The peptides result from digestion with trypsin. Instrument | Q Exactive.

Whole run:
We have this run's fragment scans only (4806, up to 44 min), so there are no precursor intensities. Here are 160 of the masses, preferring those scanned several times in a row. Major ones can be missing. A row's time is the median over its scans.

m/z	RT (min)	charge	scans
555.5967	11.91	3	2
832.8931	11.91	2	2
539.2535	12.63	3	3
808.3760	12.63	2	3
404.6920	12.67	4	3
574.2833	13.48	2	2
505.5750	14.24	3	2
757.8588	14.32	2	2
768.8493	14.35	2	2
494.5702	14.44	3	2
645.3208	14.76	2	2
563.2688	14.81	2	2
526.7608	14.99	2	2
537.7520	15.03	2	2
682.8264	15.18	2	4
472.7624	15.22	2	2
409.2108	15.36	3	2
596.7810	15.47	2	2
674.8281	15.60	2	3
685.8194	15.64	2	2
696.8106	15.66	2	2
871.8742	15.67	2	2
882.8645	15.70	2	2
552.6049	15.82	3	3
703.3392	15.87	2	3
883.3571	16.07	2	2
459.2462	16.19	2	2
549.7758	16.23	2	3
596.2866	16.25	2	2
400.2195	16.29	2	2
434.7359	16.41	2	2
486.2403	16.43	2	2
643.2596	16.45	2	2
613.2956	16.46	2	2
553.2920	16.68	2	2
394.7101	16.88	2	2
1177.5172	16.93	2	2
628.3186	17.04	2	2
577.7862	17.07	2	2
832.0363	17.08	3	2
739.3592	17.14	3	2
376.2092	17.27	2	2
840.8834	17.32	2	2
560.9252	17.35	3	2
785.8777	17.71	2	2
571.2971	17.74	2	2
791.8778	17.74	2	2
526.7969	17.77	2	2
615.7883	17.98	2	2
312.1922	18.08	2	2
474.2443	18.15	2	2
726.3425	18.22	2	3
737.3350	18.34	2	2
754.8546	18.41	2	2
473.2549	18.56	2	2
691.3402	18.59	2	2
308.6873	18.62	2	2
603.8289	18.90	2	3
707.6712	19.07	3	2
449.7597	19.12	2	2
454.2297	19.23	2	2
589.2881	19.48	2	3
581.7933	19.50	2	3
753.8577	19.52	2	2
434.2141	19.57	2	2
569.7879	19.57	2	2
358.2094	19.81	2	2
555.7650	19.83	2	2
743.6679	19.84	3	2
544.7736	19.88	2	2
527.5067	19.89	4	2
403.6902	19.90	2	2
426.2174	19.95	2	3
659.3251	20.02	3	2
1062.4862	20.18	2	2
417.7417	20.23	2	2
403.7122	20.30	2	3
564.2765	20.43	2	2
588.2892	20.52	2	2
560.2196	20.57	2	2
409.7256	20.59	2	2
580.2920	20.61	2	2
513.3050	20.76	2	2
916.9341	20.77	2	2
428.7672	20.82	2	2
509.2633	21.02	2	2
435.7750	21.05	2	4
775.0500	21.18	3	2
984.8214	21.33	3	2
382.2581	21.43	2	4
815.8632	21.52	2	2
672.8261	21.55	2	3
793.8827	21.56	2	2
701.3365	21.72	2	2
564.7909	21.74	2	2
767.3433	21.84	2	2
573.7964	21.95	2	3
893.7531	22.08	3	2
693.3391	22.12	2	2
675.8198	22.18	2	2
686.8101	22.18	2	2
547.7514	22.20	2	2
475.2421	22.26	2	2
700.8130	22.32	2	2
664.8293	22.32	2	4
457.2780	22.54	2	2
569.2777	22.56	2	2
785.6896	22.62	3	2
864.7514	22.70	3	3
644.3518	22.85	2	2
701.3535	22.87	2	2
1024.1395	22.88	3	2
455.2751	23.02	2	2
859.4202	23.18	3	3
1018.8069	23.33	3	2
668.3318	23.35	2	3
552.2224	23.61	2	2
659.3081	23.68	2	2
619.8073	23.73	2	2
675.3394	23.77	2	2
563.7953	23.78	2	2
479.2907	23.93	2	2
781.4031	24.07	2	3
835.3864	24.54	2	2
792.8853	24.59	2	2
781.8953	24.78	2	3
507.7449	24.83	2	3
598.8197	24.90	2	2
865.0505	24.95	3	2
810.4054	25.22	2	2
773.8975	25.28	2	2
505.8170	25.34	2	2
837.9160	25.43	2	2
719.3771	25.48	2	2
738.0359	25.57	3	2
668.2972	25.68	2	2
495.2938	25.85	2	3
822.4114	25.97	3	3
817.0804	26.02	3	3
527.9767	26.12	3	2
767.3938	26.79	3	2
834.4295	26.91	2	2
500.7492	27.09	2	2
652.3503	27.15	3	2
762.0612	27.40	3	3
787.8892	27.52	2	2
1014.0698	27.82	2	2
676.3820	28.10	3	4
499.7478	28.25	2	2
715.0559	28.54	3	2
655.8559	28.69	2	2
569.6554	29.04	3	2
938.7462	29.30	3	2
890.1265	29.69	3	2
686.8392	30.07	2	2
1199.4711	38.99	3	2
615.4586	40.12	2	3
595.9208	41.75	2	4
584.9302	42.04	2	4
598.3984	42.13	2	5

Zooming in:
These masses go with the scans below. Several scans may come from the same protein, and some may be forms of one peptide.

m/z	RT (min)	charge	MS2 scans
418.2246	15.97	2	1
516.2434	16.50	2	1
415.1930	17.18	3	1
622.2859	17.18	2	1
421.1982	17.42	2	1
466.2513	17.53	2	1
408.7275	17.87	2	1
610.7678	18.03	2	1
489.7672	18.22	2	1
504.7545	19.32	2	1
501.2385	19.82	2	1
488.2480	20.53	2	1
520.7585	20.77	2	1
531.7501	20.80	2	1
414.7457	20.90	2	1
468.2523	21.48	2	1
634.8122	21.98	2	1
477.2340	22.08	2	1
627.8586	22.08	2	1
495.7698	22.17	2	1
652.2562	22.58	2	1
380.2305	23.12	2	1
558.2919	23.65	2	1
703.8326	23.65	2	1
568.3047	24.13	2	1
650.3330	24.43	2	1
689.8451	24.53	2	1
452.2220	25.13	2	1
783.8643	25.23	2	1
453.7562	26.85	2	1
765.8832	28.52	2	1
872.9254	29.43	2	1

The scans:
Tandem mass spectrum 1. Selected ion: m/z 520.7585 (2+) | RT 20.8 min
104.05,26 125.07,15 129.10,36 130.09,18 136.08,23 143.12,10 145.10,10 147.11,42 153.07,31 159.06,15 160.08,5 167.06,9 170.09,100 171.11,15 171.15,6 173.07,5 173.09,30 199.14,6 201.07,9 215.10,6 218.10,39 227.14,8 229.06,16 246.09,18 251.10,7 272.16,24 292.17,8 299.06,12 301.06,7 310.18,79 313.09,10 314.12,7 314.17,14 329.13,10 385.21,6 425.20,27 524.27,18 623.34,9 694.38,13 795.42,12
Annotated peaks:
104.05: imm(M)
129.10: y(1)-18
130.09: y(1)-17
136.08: imm(Y)
143.12: internal-AV-28
145.10: internal-TA-28
147.11: y(1)
171.11: internal-AV
171.15: internal-VV-28
173.09: internal-TA
199.14: internal-VV
215.10: internal-VD
218.10: a(2)
229.06: b(2)-17
246.09: b(2)
272.16: internal-TAV
292.17: y(2)-18
310.18: y(2)
314.17: internal-VVD
329.13: b(3)-18
385.21: internal-AVVD
425.20: y(3)
524.27: y(4)
623.34: y(5)
694.38: y(6)
795.42: y(7)
First choice: NMTAVVDYK
Reliability: confident, 99%

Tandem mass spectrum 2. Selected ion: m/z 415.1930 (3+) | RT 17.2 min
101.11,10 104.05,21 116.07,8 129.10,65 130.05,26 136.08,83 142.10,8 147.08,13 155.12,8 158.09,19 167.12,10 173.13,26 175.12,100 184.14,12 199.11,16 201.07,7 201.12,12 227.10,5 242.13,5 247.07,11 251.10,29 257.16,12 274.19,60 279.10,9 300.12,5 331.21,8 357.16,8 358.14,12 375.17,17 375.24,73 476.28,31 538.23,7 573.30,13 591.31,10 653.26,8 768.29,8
Annotated peaks:
101.11: a(1)
104.05: imm(M)
136.08: imm(Y)
158.09: y(1)-17
173.13: internal-TV-28
175.12: y(1)
201.12: internal-TV
242.13: b(2)-18
247.07: internal-MD
251.10: internal-DY-28
257.16: y(2)-17
274.19: y(2)
279.10: internal-DY
357.16: b(3)-18
358.14: b(3)-17
375.17: b(3)
375.24: y(3)
476.28: y(4)
538.23: b(4)
573.30: y(5)-18
591.31: y(5)
653.26: b(5)
768.29: b(6)
First choice: KMDYDDTTVR
Reliability: confident, 99%

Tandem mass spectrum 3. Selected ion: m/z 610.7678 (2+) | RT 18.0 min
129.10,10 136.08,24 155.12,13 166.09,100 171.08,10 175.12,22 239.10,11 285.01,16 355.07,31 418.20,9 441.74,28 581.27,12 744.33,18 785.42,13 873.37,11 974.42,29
Annotated peaks:
136.08: imm(Y)
175.12: y(1)
418.20: y(3)
581.27: y(4)
744.33: y(5)
873.37: y(6)
974.42: y(7)
First choice: VM[Oxidation]TEYYNER
Reliability: confident, 99%

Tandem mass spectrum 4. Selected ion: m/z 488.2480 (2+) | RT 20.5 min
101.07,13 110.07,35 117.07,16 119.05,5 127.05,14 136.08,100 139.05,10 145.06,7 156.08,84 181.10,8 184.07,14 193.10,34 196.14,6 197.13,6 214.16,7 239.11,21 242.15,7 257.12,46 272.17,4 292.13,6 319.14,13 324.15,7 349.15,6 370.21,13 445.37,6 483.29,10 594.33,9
Annotated peaks:
101.07: imm(Q)
110.07: imm(H)
117.07: a(2)
127.05: b(2)-18
136.08: imm(Y)
145.06: b(2)
156.08: y(1)
184.07: b(3)-18
239.11: y(2)-18
242.15: y(4)^2+
257.12: y(2)
292.13: internal-YQ
349.15: internal-GYQ
370.21: y(3)
483.29: y(4)
594.33: y(5)-17
First choice: GSGYQIITH
Reliability: confident, 99%

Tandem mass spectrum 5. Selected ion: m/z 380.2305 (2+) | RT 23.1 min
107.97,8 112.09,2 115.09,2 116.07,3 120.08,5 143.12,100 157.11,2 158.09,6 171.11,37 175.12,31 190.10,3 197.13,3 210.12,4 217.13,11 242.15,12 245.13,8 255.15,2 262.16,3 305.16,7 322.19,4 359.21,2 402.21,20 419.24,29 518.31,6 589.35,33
Annotated peaks:
112.09: imm(R-17)
120.08: imm(F)
143.12: a(2)
157.11: y(1)-18
158.09: y(1)-17
171.11: b(2)
175.12: y(1)
197.13: internal-VP
217.13: internal-PF-28
242.15: b(3)
245.13: internal-PF
305.16: y(2)-17
322.19: y(2)
402.21: y(3)-17
419.24: y(3)
518.31: y(4)
589.35: y(5)
First choice: GIAVPFR
Reliability: confident, 98%

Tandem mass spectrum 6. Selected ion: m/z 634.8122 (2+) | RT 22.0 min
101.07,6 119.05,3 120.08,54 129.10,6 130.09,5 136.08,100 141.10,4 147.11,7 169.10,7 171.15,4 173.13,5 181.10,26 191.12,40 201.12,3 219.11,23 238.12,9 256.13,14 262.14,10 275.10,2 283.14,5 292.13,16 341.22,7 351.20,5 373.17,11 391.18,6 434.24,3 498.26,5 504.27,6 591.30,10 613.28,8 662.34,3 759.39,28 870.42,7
Annotated peaks:
101.07: imm(Q)
120.08: imm(F)
129.10: y(1)-18
130.09: y(1)-17
136.08: imm(Y)
141.10: internal-PA-28
147.11: y(1)
169.10: internal-PA
173.13: internal-SI-28
191.12: a(2)
201.12: internal-SI
219.11: b(2)
238.12: internal-PAS-18
256.13: internal-PAS
262.14: y(2)
292.13: internal-YQ
373.17: y(3)-18
391.18: y(3)
498.26: internal-PASIE
504.27: y(4)
591.30: y(5)
613.28: internal-PASIED
662.34: y(6)
759.39: y(7)
870.42: y(8)-17
First choice: AFYQPASIEDK
Reliability: confident, 99%

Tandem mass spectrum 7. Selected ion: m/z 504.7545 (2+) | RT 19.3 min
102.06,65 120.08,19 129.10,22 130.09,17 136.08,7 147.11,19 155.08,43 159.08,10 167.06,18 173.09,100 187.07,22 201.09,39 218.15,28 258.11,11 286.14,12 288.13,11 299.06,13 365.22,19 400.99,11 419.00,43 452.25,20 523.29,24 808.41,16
Annotated peaks:
102.06: imm(E)
120.08: imm(F)
129.10: y(1)-18
130.09: y(1)-17
147.11: y(1)
159.08: internal-AS
173.09: a(2)
187.07: internal-EG
201.09: b(2)
218.15: y(2)
258.11: b(3)
286.14: internal-GEV
365.22: y(3)
452.25: y(4)
523.29: y(5)
808.41: y(8)
First choice: AEGEVASFAK
Reliability: confident, 99%

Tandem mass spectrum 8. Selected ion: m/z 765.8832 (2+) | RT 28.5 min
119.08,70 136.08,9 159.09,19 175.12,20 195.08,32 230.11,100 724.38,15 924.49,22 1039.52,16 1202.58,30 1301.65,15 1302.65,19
Annotated peaks:
136.08: imm(Y)
159.09: imm(W)
175.12: y(1)
230.11: b(2)
724.38: y(5)
924.49: y(7)
1039.52: y(8)
1202.58: y(9)
1301.65: y(10)
1302.65: y(10) isotope
First choice: TQVYDSLLWYSR
Reliability: confident, 99%

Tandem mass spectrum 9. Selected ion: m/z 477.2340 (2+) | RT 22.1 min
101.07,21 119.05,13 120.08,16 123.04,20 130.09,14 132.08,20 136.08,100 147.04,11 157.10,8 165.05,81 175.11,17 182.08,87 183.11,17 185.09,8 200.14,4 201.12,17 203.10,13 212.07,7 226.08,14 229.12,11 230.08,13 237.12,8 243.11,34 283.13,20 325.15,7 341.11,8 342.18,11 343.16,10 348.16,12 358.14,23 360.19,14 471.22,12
Annotated peaks:
101.07: imm(Q)
136.08: imm(Y)
182.08: y(1)
201.12: a(2)
229.12: b(2)
283.13: y(2)
325.15: b(3)-18
342.18: internal-NQV
343.16: b(3)
358.14: internal-DNQ
471.22: b(4)
First choice: LDNQVTTY
Reliability: confident, 99%

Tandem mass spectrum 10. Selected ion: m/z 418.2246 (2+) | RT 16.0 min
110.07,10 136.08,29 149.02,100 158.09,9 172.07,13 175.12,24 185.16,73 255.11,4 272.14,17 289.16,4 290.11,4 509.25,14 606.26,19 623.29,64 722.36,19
Annotated peaks:
136.08: imm(Y)
158.09: y(1)-17
172.07: internal-NG
175.12: y(1)
185.16: a(2)
272.14: y(2)-17
289.16: y(2)
509.25: y(4)
606.26: y(5)-17
623.29: y(5)
722.36: y(6)
First choice: IVNGYNR
Reliability: confident, 99%

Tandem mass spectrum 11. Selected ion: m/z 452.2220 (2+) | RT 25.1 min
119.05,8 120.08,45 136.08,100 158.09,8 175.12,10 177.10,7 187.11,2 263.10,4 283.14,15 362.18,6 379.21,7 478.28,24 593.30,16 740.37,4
Annotated peaks:
120.08: imm(F)
136.08: imm(Y)
158.09: y(1)-17
175.12: y(1)
263.10: internal-FD
283.14: a(2)
362.18: y(3)-17
379.21: y(3)
478.28: y(4)
593.30: y(5)
740.37: y(6)
First choice: YFDVGFR
Reliability: confident, 99%

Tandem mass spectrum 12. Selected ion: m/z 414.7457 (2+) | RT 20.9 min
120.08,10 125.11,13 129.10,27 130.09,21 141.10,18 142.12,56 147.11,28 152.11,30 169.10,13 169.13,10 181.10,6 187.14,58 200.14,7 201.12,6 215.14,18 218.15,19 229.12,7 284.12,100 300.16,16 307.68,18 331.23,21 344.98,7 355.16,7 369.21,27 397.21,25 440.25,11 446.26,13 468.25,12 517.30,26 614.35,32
Annotated peaks:
129.10: y(1)-18
130.09: y(1)-17
147.11: y(1)
187.14: a(2)
200.14: y(2)-18
201.12: y(2)-17
215.14: b(2)
218.15: y(2)
284.12: internal-PAD
300.16: internal-ADL
307.68: y(6)^2+
331.23: y(3)
397.21: internal-PADL
446.26: y(4)
468.25: internal-PADLA
517.30: y(5)
614.35: y(6)
First choice: LTPADLAK
Reliability: confident, 99%

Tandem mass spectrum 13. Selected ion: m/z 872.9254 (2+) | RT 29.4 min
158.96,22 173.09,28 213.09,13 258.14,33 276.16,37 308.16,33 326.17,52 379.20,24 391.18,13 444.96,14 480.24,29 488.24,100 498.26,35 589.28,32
Annotated peaks:
173.09: internal-TA
213.09: internal-PD
258.14: y(2)-18
276.16: y(2)
308.16: b(3)-18
326.17: b(3)
379.20: b(4)-18
391.18: y(3)
480.24: b(5)-18
488.24: y(4)
498.26: b(5)
589.28: y(5)
First choice: [Gln->pyro-Glu]-QITATGGGTLSWTPDEK
Reliability: probable, 90%

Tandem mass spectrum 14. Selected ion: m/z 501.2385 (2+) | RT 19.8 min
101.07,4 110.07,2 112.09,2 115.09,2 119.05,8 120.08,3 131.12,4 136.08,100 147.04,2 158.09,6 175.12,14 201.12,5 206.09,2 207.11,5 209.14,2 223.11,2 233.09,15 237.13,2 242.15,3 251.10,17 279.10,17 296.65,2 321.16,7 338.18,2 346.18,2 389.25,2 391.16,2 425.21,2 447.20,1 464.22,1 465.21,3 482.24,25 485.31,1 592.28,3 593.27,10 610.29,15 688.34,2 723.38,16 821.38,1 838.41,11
Annotated peaks:
101.07: imm(Q)
112.09: imm(R-17)
136.08: imm(Y)
158.09: y(1)-17
175.12: y(1)
242.15: internal-LQ
251.10: a(2)
279.10: b(2)
296.65: y(5)-18^2+
321.16: y(2)-17
338.18: y(2)
425.21: y(3)
464.22: y(4)-18
465.21: y(4)-17
482.24: y(4)
592.28: y(5)-18
593.27: y(5)-17
610.29: y(5)
723.38: y(6)
821.38: y(7)-17
838.41: y(7)
First choice: YDLQGSYR
Reliability: confident, 99%

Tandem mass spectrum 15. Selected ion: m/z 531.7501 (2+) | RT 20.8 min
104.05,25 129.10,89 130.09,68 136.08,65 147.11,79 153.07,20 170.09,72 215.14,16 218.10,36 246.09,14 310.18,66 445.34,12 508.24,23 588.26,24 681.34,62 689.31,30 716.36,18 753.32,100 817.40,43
Compared with scan 1, the neutral mass is about 21.98 Da heavier. Recurring here: scan 1's b(2), y(1) and y(2). Shifted by that mass: scan 1's y(6) to 716.36, y(7) to 817.40.
Annotated peaks:
104.05: imm(M)
129.10: y(1)-18
130.09: y(1)-17
136.08: imm(Y)
147.11: y(1)
218.10: a(2)
246.09: b(2)
310.18: y(2)
716.36: y(6)
753.32: b(7)
817.40: y(7)
First choice: NMTAVVDYK plus a sodium ion in place of a proton (+21.982 Da), site not determined
Reliability: probable, 90%

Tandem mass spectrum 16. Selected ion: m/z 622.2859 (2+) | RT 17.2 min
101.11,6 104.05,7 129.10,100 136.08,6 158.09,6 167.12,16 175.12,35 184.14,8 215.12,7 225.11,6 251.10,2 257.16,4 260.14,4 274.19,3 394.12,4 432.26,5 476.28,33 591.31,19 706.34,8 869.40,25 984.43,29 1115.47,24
Same neutral mass as scan 2, in a different charge state and at about the same time. Recurring here: that scan's y(1), y(2), y(4) and y(5).
Annotated peaks:
101.11: a(1)
104.05: imm(M)
136.08: imm(Y)
158.09: y(1)-17
175.12: y(1)
257.16: y(2)-17
260.14: b(2)
274.19: y(2)
394.12: internal-DYD
476.28: y(4)
591.31: y(5)
706.34: y(6)
869.40: y(7)
984.43: y(8)
1115.47: y(9)
First choice: KMDYDDTTVR
Reliability: confident, 99%

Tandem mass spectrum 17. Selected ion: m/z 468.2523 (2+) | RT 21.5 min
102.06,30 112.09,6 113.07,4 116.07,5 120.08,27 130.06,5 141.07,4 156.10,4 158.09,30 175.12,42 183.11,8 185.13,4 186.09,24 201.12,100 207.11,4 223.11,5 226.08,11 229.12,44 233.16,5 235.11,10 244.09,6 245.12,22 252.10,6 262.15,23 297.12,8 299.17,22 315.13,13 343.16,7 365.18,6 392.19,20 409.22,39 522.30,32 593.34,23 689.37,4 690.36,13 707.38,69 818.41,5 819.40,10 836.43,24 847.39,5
Annotated peaks:
102.06: imm(E)
112.09: imm(R-17)
120.08: imm(F)
158.09: y(1)-17
175.12: y(1)
185.13: internal-AL
186.09: internal-NA
201.12: a(2)
207.11: internal-FS-28
226.08: internal-EN-18
229.12: b(2)
235.11: internal-FS
244.09: internal-EN
245.12: y(2)-17
262.15: y(2)
297.12: internal-ENA-18
299.17: internal-NAL
315.13: internal-ENA
343.16: b(3)
392.19: y(3)-17
409.22: y(3)
522.30: y(4)
593.34: y(5)
689.37: y(6)-18
690.36: y(6)-17
707.38: y(6)
818.41: y(7)-18
819.40: y(7)-17
836.43: y(7)
First choice: VENALFSR
Reliability: confident, 99%

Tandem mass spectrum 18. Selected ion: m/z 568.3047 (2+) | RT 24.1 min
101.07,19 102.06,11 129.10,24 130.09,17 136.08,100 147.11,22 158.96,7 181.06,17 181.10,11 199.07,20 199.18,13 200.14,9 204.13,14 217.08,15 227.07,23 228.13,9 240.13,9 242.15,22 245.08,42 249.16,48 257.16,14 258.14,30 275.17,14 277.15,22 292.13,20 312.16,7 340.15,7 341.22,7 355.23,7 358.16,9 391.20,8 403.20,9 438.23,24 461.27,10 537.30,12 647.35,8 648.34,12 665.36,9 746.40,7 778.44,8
Annotated peaks:
101.07: imm(Q)
102.06: a(1)
129.10: y(1)-18
130.09: y(1)-17
136.08: imm(Y)
147.11: y(1)
200.14: internal-QV-28
217.08: a(2)
227.07: b(2)-18
228.13: internal-QV
242.15: internal-LQ
245.08: b(2)
257.16: y(2)-18
258.14: y(2)-17
275.17: y(2)
292.13: internal-YQ
340.15: b(3)-18
341.22: internal-LQV
355.23: internal-LLQ
358.16: b(3)
391.20: internal-QVY
438.23: y(3)
537.30: y(4)
648.34: y(5)-17
665.36: y(5)
778.44: y(6)
First choice: EDLLQVYQK
Reliability: confident, 99%

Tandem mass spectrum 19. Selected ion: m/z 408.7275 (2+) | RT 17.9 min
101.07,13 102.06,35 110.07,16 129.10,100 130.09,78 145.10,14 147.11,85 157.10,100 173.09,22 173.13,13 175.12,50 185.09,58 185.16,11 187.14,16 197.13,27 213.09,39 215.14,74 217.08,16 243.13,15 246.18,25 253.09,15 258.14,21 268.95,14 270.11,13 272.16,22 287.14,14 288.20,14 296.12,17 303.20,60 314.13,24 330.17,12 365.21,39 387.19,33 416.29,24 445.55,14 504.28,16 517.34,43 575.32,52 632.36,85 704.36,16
Annotated peaks:
129.10: y(1)-18
130.09: y(1)-17
147.11: y(1)
157.10: a(2)
185.09: b(2)
187.14: internal-TL-28
197.13: internal-TL-18
213.09: internal-PD
215.14: internal-TL
217.08: internal-DT
246.18: y(2)
272.16: internal-TLG
296.12: internal-PDT-18
303.20: y(3)
314.13: internal-PDT
330.17: internal-DTL
365.21: y(7)^2+
387.19: internal-DTLG
416.29: y(4)
517.34: y(5)
632.36: y(6)
First choice: SPDTLGVK
Reliability: confident, 99%

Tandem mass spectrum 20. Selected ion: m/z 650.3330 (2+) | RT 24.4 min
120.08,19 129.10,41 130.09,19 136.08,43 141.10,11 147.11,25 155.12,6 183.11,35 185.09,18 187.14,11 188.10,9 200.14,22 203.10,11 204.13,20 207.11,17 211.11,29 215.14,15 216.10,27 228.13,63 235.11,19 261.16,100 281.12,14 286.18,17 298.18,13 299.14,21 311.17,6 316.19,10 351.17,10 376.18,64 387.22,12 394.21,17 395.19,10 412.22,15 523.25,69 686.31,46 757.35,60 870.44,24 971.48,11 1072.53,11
Annotated peaks:
120.08: imm(F)
129.10: y(1)-18
130.09: y(1)-17
136.08: imm(Y)
147.11: y(1)
185.09: internal-TT-18
187.14: internal-TI-28
188.10: internal-NT-28
200.14: a(2)
203.10: internal-TT
204.13: y(2)
207.11: internal-AY-28
211.11: b(2)-17
215.14: internal-TI
216.10: internal-NT
228.13: b(2)
235.11: internal-AY
261.16: y(3)
286.18: internal-TIA
298.18: internal-TTI-18
311.17: b(3)-18
316.19: internal-TTI
376.18: y(4)
387.22: internal-TTIA
412.22: b(4)-18
523.25: y(5)
686.31: y(6)
757.35: y(7)
870.44: y(8)
971.48: y(9)
1072.53: y(10)
First choice: INTTIAYFDGGK
Reliability: confident, 99%

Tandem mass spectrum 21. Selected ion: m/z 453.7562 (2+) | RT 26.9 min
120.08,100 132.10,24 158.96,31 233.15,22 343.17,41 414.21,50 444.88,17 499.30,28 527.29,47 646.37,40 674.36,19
Annotated peaks:
120.08: imm(F)
132.10: y(1)
233.15: y(2)
343.17: b(3)
414.21: b(4)
499.30: a(5)
527.29: b(5)
646.37: a(6)
674.36: b(6)
First choice: RADAIFTL
Reliability: confident, 99%

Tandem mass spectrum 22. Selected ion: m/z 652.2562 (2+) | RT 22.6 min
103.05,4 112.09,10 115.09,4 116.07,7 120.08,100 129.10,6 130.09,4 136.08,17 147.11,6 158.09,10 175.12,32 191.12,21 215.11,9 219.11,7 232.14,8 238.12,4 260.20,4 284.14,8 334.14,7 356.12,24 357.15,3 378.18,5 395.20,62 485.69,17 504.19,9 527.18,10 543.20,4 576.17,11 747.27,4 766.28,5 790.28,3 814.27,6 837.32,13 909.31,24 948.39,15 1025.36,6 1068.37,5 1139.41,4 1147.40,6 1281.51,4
Annotated peaks:
112.09: imm(R-17)
120.08: imm(F)
136.08: imm(Y)
158.09: y(1)-17
175.12: y(1)
191.12: a(2)
215.11: y(2)-17
219.11: b(2)
232.14: y(2)
356.12: b(3)
378.18: y(3)-17
395.20: y(3)
543.20: y(9)^2+
909.31: b(8)
948.39: y(8)
1068.37: y(9)-17
1139.41: y(10)-17
First choice: FADYGSMDYGR with a sodium ion in place of a proton (+21.982 Da) (unlocalised)
Reliability: probable, 90%

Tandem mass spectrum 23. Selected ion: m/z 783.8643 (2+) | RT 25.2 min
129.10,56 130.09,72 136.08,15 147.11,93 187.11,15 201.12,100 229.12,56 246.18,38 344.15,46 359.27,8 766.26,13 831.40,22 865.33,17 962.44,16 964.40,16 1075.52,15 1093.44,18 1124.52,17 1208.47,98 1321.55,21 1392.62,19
Annotated peaks:
129.10: y(1)-18
130.09: y(1)-17
147.11: y(1)
201.12: a(2)
229.12: b(2)
246.18: y(2)
344.15: b(3)
359.27: y(3)
964.40: b(9)
1093.44: b(10)
1124.52: y(10)
1208.47: b(11)
1321.55: b(12)
First choice: DLDVNGVNDEDLVK + a sodium ion in place of a proton (+21.982 Da) (site open)
Reliability: probable, 90%

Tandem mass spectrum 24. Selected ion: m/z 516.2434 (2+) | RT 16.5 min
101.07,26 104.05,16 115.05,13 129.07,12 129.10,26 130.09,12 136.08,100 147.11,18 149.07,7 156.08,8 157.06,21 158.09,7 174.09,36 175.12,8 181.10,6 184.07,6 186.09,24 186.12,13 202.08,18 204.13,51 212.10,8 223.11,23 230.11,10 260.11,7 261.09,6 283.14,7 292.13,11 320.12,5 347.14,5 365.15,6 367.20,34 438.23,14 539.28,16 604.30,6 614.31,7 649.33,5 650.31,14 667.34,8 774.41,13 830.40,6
Annotated peaks:
101.07: imm(Q)
129.10: y(1)-18
130.09: y(1)-17
136.08: imm(Y)
147.11: y(1)
174.09: a(2)
184.07: b(2)-18
186.12: y(2)-18
202.08: b(2)
204.13: y(2)
212.10: internal-QT-18
230.11: internal-QT
292.13: internal-YQ
347.14: b(3)-18
365.15: b(3)
367.20: y(3)
438.23: y(4)
539.28: y(5)
649.33: y(6)-18
650.31: y(6)-17
667.34: y(6)
830.40: y(7)
First choice: NSYQTAYGK
Reliability: confident, 99%

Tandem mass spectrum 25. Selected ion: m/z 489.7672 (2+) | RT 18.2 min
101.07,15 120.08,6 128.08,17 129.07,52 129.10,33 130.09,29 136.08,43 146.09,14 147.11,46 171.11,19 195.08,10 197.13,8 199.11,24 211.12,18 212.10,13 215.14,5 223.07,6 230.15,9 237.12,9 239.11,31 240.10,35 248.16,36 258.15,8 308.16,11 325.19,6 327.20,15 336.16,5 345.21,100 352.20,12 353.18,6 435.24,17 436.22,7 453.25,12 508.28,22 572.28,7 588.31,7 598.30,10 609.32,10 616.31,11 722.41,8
Annotated peaks:
101.07: a(1)
129.10: y(1)-18
130.09: y(1)-17
136.08: imm(Y)
147.11: y(1)
171.11: internal-PT-28
197.13: internal-LT-18
199.11: internal-PT
215.14: internal-LT
230.15: y(2)-18
239.11: b(2)-18
240.10: b(2)-17
248.16: y(2)
327.20: y(3)-18
345.21: y(3)
352.20: b(3)-18
353.18: b(3)-17
453.25: b(4)-18
508.28: y(4)
609.32: y(5)
616.31: b(5)-18
722.41: y(6)
First choice: QQLTYPTK
Reliability: confident, 99%

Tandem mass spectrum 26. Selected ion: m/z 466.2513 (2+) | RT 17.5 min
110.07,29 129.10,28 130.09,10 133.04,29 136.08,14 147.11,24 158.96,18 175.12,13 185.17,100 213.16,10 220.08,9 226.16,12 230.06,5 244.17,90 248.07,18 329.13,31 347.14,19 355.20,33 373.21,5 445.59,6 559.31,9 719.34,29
Annotated peaks:
129.10: y(1)-18
130.09: y(1)-17
133.04: imm(C(cam))
147.11: y(1)
185.17: a(2)
213.16: b(2)
220.08: internal-C[Carbamidomethyl]S-28
226.16: y(2)-18
230.06: internal-C[Carbamidomethyl]S-18
244.17: y(2)
248.07: internal-C[Carbamidomethyl]S
329.13: internal-C[Carbamidomethyl]SV-18
347.14: internal-C[Carbamidomethyl]SV
355.20: y(3)-18
373.21: y(3)
559.31: y(5)
719.34: y(6)
First choice: VIC[Carbamidomethyl]SVEPK
Reliability: confident, 99%

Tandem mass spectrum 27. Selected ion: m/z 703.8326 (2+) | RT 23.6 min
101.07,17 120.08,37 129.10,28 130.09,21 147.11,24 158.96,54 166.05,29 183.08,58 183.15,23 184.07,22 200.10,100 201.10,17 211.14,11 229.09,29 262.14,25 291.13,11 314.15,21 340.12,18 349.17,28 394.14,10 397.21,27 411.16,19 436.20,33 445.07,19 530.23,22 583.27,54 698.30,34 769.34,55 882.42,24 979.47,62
Annotated peaks:
101.07: imm(Q)
120.08: imm(F)
129.10: y(1)-18
130.09: y(1)-17
147.11: y(1)
183.08: b(2)-17
183.15: internal-PL-28
200.10: b(2)
201.10: internal-NN-28
211.14: internal-PL
229.09: internal-NN
262.14: y(2)
314.15: b(3)
349.17: y(3)
397.21: internal-PLAD
411.16: b(4)-17
436.20: y(4)
583.27: y(5)
698.30: y(6)
769.34: y(7)
882.42: y(8)
979.47: y(9)
First choice: AQNNPLADFSSDK
Reliability: confident, 99%

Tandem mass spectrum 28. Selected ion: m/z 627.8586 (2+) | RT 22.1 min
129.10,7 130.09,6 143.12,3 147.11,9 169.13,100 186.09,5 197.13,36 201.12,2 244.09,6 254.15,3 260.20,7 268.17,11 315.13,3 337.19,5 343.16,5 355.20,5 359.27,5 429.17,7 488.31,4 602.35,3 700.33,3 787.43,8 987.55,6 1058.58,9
Annotated peaks:
129.10: y(1)-18
130.09: y(1)-17
147.11: y(1)
169.13: a(2)
186.09: internal-NA
197.13: b(2)
201.12: internal-SI
244.09: internal-NE
260.20: y(2)
268.17: b(3)
315.13: internal-ANE
337.19: b(4)-18
343.16: internal-NEV
355.20: b(4)
359.27: y(3)
429.17: internal-NANE
488.31: y(4)
602.35: y(5)
787.43: y(7)
987.55: y(9)
1058.58: y(10)
First choice: PVASINANEVIK
Reliability: confident, 99%

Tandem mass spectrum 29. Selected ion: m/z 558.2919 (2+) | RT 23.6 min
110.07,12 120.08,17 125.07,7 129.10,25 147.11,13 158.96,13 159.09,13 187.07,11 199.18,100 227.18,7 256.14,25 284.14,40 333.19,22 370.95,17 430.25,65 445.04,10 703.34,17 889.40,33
Annotated peaks:
129.10: y(1)-18
147.11: y(1)
159.09: imm(W)
187.07: internal-GE
199.18: a(2)
227.18: b(2)
256.14: internal-PW-28
284.14: internal-PW
333.19: y(2)
430.25: y(3)
703.34: y(6)
889.40: y(8)
First choice: LIGEGTDPWK
Reliability: confident, 99%

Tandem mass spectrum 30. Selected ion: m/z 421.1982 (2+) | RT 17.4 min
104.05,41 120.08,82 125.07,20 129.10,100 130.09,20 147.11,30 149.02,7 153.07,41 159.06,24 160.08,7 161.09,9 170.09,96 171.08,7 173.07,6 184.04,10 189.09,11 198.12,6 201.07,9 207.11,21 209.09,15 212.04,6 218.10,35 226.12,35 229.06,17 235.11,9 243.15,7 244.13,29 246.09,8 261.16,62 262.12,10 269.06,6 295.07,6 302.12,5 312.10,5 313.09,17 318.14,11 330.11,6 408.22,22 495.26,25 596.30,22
Annotated peaks:
104.05: imm(M)
120.08: imm(F)
129.10: y(1)-18
130.09: y(1)-17
147.11: y(1)
161.09: internal-TS-28
171.08: internal-TS-18
189.09: internal-TS
207.11: internal-SF-28
218.10: a(2)
229.06: b(2)-17
235.11: internal-SF
243.15: y(2)-18
244.13: y(2)-17
246.09: b(2)
261.16: y(2)
262.12: internal-FN
330.11: b(3)-17
408.22: y(3)
495.26: y(4)
596.30: y(5)
First choice: NMTSFNK
Reliability: confident, 99%

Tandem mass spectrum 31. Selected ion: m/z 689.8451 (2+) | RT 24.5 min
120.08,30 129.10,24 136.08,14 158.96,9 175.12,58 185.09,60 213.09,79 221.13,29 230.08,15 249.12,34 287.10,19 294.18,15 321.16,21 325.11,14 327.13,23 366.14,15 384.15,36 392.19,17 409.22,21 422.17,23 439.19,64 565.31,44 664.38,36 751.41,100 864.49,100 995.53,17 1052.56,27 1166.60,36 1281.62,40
Annotated peaks:
136.08: imm(Y)
175.12: y(1)
185.09: a(2)
213.09: b(2)
230.08: internal-DN
287.10: internal-DNG
321.16: y(2)-17
327.13: b(3)
366.14: b(4)-18
384.15: b(4)
392.19: y(3)-17
409.22: y(3)
565.31: y(5)
664.38: y(6)
751.41: y(7)
864.49: y(8)
995.53: y(9)
1052.56: y(10)
1166.60: y(11)
1281.62: y(12)
First choice: PDNGMLSVGVAYR
Reliability: confident, 99%

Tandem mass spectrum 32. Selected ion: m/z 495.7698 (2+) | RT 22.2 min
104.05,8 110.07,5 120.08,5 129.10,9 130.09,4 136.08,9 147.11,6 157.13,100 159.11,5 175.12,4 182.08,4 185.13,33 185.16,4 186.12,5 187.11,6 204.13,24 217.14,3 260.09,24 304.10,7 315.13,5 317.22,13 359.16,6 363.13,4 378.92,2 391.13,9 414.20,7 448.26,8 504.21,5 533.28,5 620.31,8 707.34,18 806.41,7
Annotated peaks:
104.05: imm(M)
129.10: y(1)-18
130.09: y(1)-17
147.11: y(1)
157.13: a(2)
185.13: b(2)
186.12: y(2)-18
187.11: y(2)-17
204.13: y(2)
260.09: internal-SGD
304.10: internal-GDM
317.22: y(3)
359.16: internal-VSGD
391.13: internal-SGDM
448.26: y(4)
620.31: y(6)
707.34: y(7)
806.41: y(8)
First choice: AIVSGDMLGK
Reliability: confident, 99%

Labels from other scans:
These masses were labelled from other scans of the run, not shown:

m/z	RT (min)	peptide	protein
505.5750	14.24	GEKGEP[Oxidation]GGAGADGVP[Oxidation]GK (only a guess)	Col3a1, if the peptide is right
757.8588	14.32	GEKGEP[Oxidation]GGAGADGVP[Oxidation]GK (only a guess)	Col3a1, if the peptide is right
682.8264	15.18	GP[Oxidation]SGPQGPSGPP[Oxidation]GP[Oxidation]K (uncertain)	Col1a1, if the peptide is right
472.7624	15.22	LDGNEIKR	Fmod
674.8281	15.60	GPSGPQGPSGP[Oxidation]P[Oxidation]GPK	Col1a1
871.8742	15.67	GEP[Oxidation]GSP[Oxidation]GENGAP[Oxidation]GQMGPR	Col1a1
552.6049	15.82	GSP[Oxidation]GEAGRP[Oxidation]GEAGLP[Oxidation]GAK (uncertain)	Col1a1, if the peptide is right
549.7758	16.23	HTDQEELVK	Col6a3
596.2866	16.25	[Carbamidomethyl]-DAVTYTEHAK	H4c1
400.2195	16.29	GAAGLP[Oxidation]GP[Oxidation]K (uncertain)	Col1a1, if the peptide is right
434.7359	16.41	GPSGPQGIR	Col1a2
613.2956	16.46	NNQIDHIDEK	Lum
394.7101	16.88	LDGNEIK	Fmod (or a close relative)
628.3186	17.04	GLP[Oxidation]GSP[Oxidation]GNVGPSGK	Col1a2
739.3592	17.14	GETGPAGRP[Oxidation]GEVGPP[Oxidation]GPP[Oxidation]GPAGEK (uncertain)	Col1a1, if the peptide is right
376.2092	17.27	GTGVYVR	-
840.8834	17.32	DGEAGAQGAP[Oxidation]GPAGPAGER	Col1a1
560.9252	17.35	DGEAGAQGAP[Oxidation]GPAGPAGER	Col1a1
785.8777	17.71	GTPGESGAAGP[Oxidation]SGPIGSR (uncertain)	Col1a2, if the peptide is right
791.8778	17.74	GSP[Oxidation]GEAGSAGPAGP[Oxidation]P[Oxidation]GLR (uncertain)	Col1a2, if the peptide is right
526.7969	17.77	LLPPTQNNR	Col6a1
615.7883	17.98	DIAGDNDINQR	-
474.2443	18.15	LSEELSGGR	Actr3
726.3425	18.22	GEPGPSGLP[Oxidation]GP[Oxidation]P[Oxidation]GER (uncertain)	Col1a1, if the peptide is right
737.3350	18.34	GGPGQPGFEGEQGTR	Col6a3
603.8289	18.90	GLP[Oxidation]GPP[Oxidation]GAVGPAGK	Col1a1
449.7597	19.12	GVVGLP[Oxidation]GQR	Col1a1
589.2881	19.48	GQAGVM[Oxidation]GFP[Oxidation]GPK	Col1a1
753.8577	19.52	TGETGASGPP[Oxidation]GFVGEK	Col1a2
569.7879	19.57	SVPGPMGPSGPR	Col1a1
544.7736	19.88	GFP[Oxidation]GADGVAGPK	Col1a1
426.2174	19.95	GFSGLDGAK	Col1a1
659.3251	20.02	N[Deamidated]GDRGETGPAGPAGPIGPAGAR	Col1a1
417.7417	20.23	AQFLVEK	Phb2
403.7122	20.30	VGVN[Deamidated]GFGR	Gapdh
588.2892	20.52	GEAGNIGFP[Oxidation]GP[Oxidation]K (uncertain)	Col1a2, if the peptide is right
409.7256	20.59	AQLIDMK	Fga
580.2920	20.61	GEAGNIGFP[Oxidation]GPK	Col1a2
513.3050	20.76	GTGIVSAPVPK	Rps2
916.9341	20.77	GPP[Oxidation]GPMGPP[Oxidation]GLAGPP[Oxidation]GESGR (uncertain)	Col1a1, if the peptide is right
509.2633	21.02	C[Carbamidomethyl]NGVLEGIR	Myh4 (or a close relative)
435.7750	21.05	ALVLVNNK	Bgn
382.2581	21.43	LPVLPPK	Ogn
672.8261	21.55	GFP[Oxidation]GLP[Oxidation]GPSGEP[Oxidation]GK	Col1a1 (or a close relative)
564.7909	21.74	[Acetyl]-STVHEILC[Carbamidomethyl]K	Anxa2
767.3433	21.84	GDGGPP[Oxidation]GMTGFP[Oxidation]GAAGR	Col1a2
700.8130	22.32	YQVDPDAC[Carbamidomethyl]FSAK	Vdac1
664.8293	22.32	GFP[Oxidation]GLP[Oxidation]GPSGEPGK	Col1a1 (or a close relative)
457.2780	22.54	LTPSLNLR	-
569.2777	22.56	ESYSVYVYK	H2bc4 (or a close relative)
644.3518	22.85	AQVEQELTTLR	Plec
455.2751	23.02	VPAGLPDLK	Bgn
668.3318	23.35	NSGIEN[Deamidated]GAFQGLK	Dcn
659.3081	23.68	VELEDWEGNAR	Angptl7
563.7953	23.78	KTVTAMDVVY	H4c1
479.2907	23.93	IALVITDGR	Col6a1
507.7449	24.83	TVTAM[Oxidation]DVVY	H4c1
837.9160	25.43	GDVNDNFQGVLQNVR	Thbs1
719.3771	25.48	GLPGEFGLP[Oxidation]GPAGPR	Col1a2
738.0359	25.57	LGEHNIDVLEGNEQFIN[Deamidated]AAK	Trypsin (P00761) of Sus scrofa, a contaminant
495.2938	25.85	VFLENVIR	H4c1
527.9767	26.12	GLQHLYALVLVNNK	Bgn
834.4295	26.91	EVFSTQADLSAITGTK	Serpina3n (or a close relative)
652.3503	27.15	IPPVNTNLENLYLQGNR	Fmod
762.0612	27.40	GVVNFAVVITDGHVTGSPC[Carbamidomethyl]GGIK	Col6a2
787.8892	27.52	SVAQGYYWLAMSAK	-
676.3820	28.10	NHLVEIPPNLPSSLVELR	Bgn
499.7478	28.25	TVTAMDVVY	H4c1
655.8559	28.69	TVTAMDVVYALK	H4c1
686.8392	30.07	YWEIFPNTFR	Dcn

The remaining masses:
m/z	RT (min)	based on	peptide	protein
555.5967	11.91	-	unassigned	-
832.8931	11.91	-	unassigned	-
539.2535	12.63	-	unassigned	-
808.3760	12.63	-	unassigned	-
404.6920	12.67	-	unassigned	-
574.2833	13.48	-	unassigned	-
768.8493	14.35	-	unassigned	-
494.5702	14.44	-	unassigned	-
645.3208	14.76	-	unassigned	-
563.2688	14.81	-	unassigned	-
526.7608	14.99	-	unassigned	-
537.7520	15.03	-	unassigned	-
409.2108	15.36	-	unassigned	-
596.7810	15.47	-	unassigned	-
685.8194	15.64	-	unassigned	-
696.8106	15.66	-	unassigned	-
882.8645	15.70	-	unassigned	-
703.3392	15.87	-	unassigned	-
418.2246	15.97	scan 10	IVNGYNR	-
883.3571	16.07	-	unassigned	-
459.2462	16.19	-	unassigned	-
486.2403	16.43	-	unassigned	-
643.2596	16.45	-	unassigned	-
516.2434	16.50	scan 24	NSYQTAYGK	-
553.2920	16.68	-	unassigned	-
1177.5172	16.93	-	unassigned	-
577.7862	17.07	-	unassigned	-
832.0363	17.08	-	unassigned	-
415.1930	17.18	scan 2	KMDYDDTTVR	-
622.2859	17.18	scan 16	KMDYDDTTVR	-
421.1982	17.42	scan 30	NMTSFNK	-
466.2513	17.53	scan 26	VIC[Carbamidomethyl]SVEPK	-
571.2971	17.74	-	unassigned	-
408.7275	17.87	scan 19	SPDTLGVK	-
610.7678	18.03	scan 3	VM[Oxidation]TEYYNER	-
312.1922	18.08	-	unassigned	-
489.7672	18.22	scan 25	QQLTYPTK	-
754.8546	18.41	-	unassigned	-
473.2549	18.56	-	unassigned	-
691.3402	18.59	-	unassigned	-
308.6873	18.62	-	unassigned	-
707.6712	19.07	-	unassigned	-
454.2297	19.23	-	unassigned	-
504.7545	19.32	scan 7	AEGEVASFAK	-
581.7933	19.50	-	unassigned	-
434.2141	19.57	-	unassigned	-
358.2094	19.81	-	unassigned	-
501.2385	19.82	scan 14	YDLQGSYR	-
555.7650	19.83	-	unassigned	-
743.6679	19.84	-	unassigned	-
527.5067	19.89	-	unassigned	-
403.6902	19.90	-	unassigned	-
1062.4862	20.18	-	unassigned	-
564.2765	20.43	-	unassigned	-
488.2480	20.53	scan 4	GSGYQIITH	-
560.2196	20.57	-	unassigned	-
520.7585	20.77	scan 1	NMTAVVDYK	-
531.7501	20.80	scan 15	NMTAVVDYK with a sodium ion in place of a proton (+21.982 Da) (unlocalised)	-
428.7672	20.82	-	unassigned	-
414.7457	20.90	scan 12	LTPADLAK	-
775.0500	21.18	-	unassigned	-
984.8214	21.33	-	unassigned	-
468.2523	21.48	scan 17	VENALFSR	-
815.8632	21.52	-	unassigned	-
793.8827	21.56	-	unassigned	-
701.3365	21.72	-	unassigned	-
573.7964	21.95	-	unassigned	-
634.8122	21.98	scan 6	AFYQPASIEDK	-
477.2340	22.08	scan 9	LDNQVTTY	-
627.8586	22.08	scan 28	PVASINANEVIK	-
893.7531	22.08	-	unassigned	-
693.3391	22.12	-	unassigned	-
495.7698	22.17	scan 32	AIVSGDMLGK	-
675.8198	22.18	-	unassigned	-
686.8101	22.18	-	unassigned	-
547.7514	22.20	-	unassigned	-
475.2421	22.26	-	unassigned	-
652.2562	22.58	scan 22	FADYGSMDYGR with a sodium ion in place of a proton (+21.982 Da); the site is not settled	-
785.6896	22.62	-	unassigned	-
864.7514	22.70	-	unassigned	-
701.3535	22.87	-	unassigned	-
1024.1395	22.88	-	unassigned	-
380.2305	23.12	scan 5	GIAVPFR	-
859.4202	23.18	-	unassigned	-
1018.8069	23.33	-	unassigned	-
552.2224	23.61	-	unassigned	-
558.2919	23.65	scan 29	LIGEGTDPWK	-
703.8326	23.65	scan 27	AQNNPLADFSSDK	-
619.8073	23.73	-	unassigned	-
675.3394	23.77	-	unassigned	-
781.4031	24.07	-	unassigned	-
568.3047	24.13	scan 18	EDLLQVYQK	-
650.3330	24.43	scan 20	INTTIAYFDGGK	-
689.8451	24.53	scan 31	PDNGMLSVGVAYR	-
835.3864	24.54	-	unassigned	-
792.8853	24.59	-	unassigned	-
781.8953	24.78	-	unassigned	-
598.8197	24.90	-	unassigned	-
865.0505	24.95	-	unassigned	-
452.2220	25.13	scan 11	YFDVGFR	-
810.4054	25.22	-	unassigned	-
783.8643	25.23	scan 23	DLDVNGVNDEDLVK with a sodium ion in place of a proton (+21.982 Da) (unlocalised)	-
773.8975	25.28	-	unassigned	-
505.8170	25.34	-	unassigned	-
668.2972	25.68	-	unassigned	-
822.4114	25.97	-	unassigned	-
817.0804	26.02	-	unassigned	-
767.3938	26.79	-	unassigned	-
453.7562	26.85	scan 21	RADAIFTL	-
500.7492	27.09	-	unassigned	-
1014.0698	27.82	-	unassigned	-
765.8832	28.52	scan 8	TQVYDSLLWYSR	-
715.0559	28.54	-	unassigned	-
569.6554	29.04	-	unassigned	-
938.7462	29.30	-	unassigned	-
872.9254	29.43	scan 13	[Gln->pyro-Glu]-QITATGGGTLSWTPDEK	-
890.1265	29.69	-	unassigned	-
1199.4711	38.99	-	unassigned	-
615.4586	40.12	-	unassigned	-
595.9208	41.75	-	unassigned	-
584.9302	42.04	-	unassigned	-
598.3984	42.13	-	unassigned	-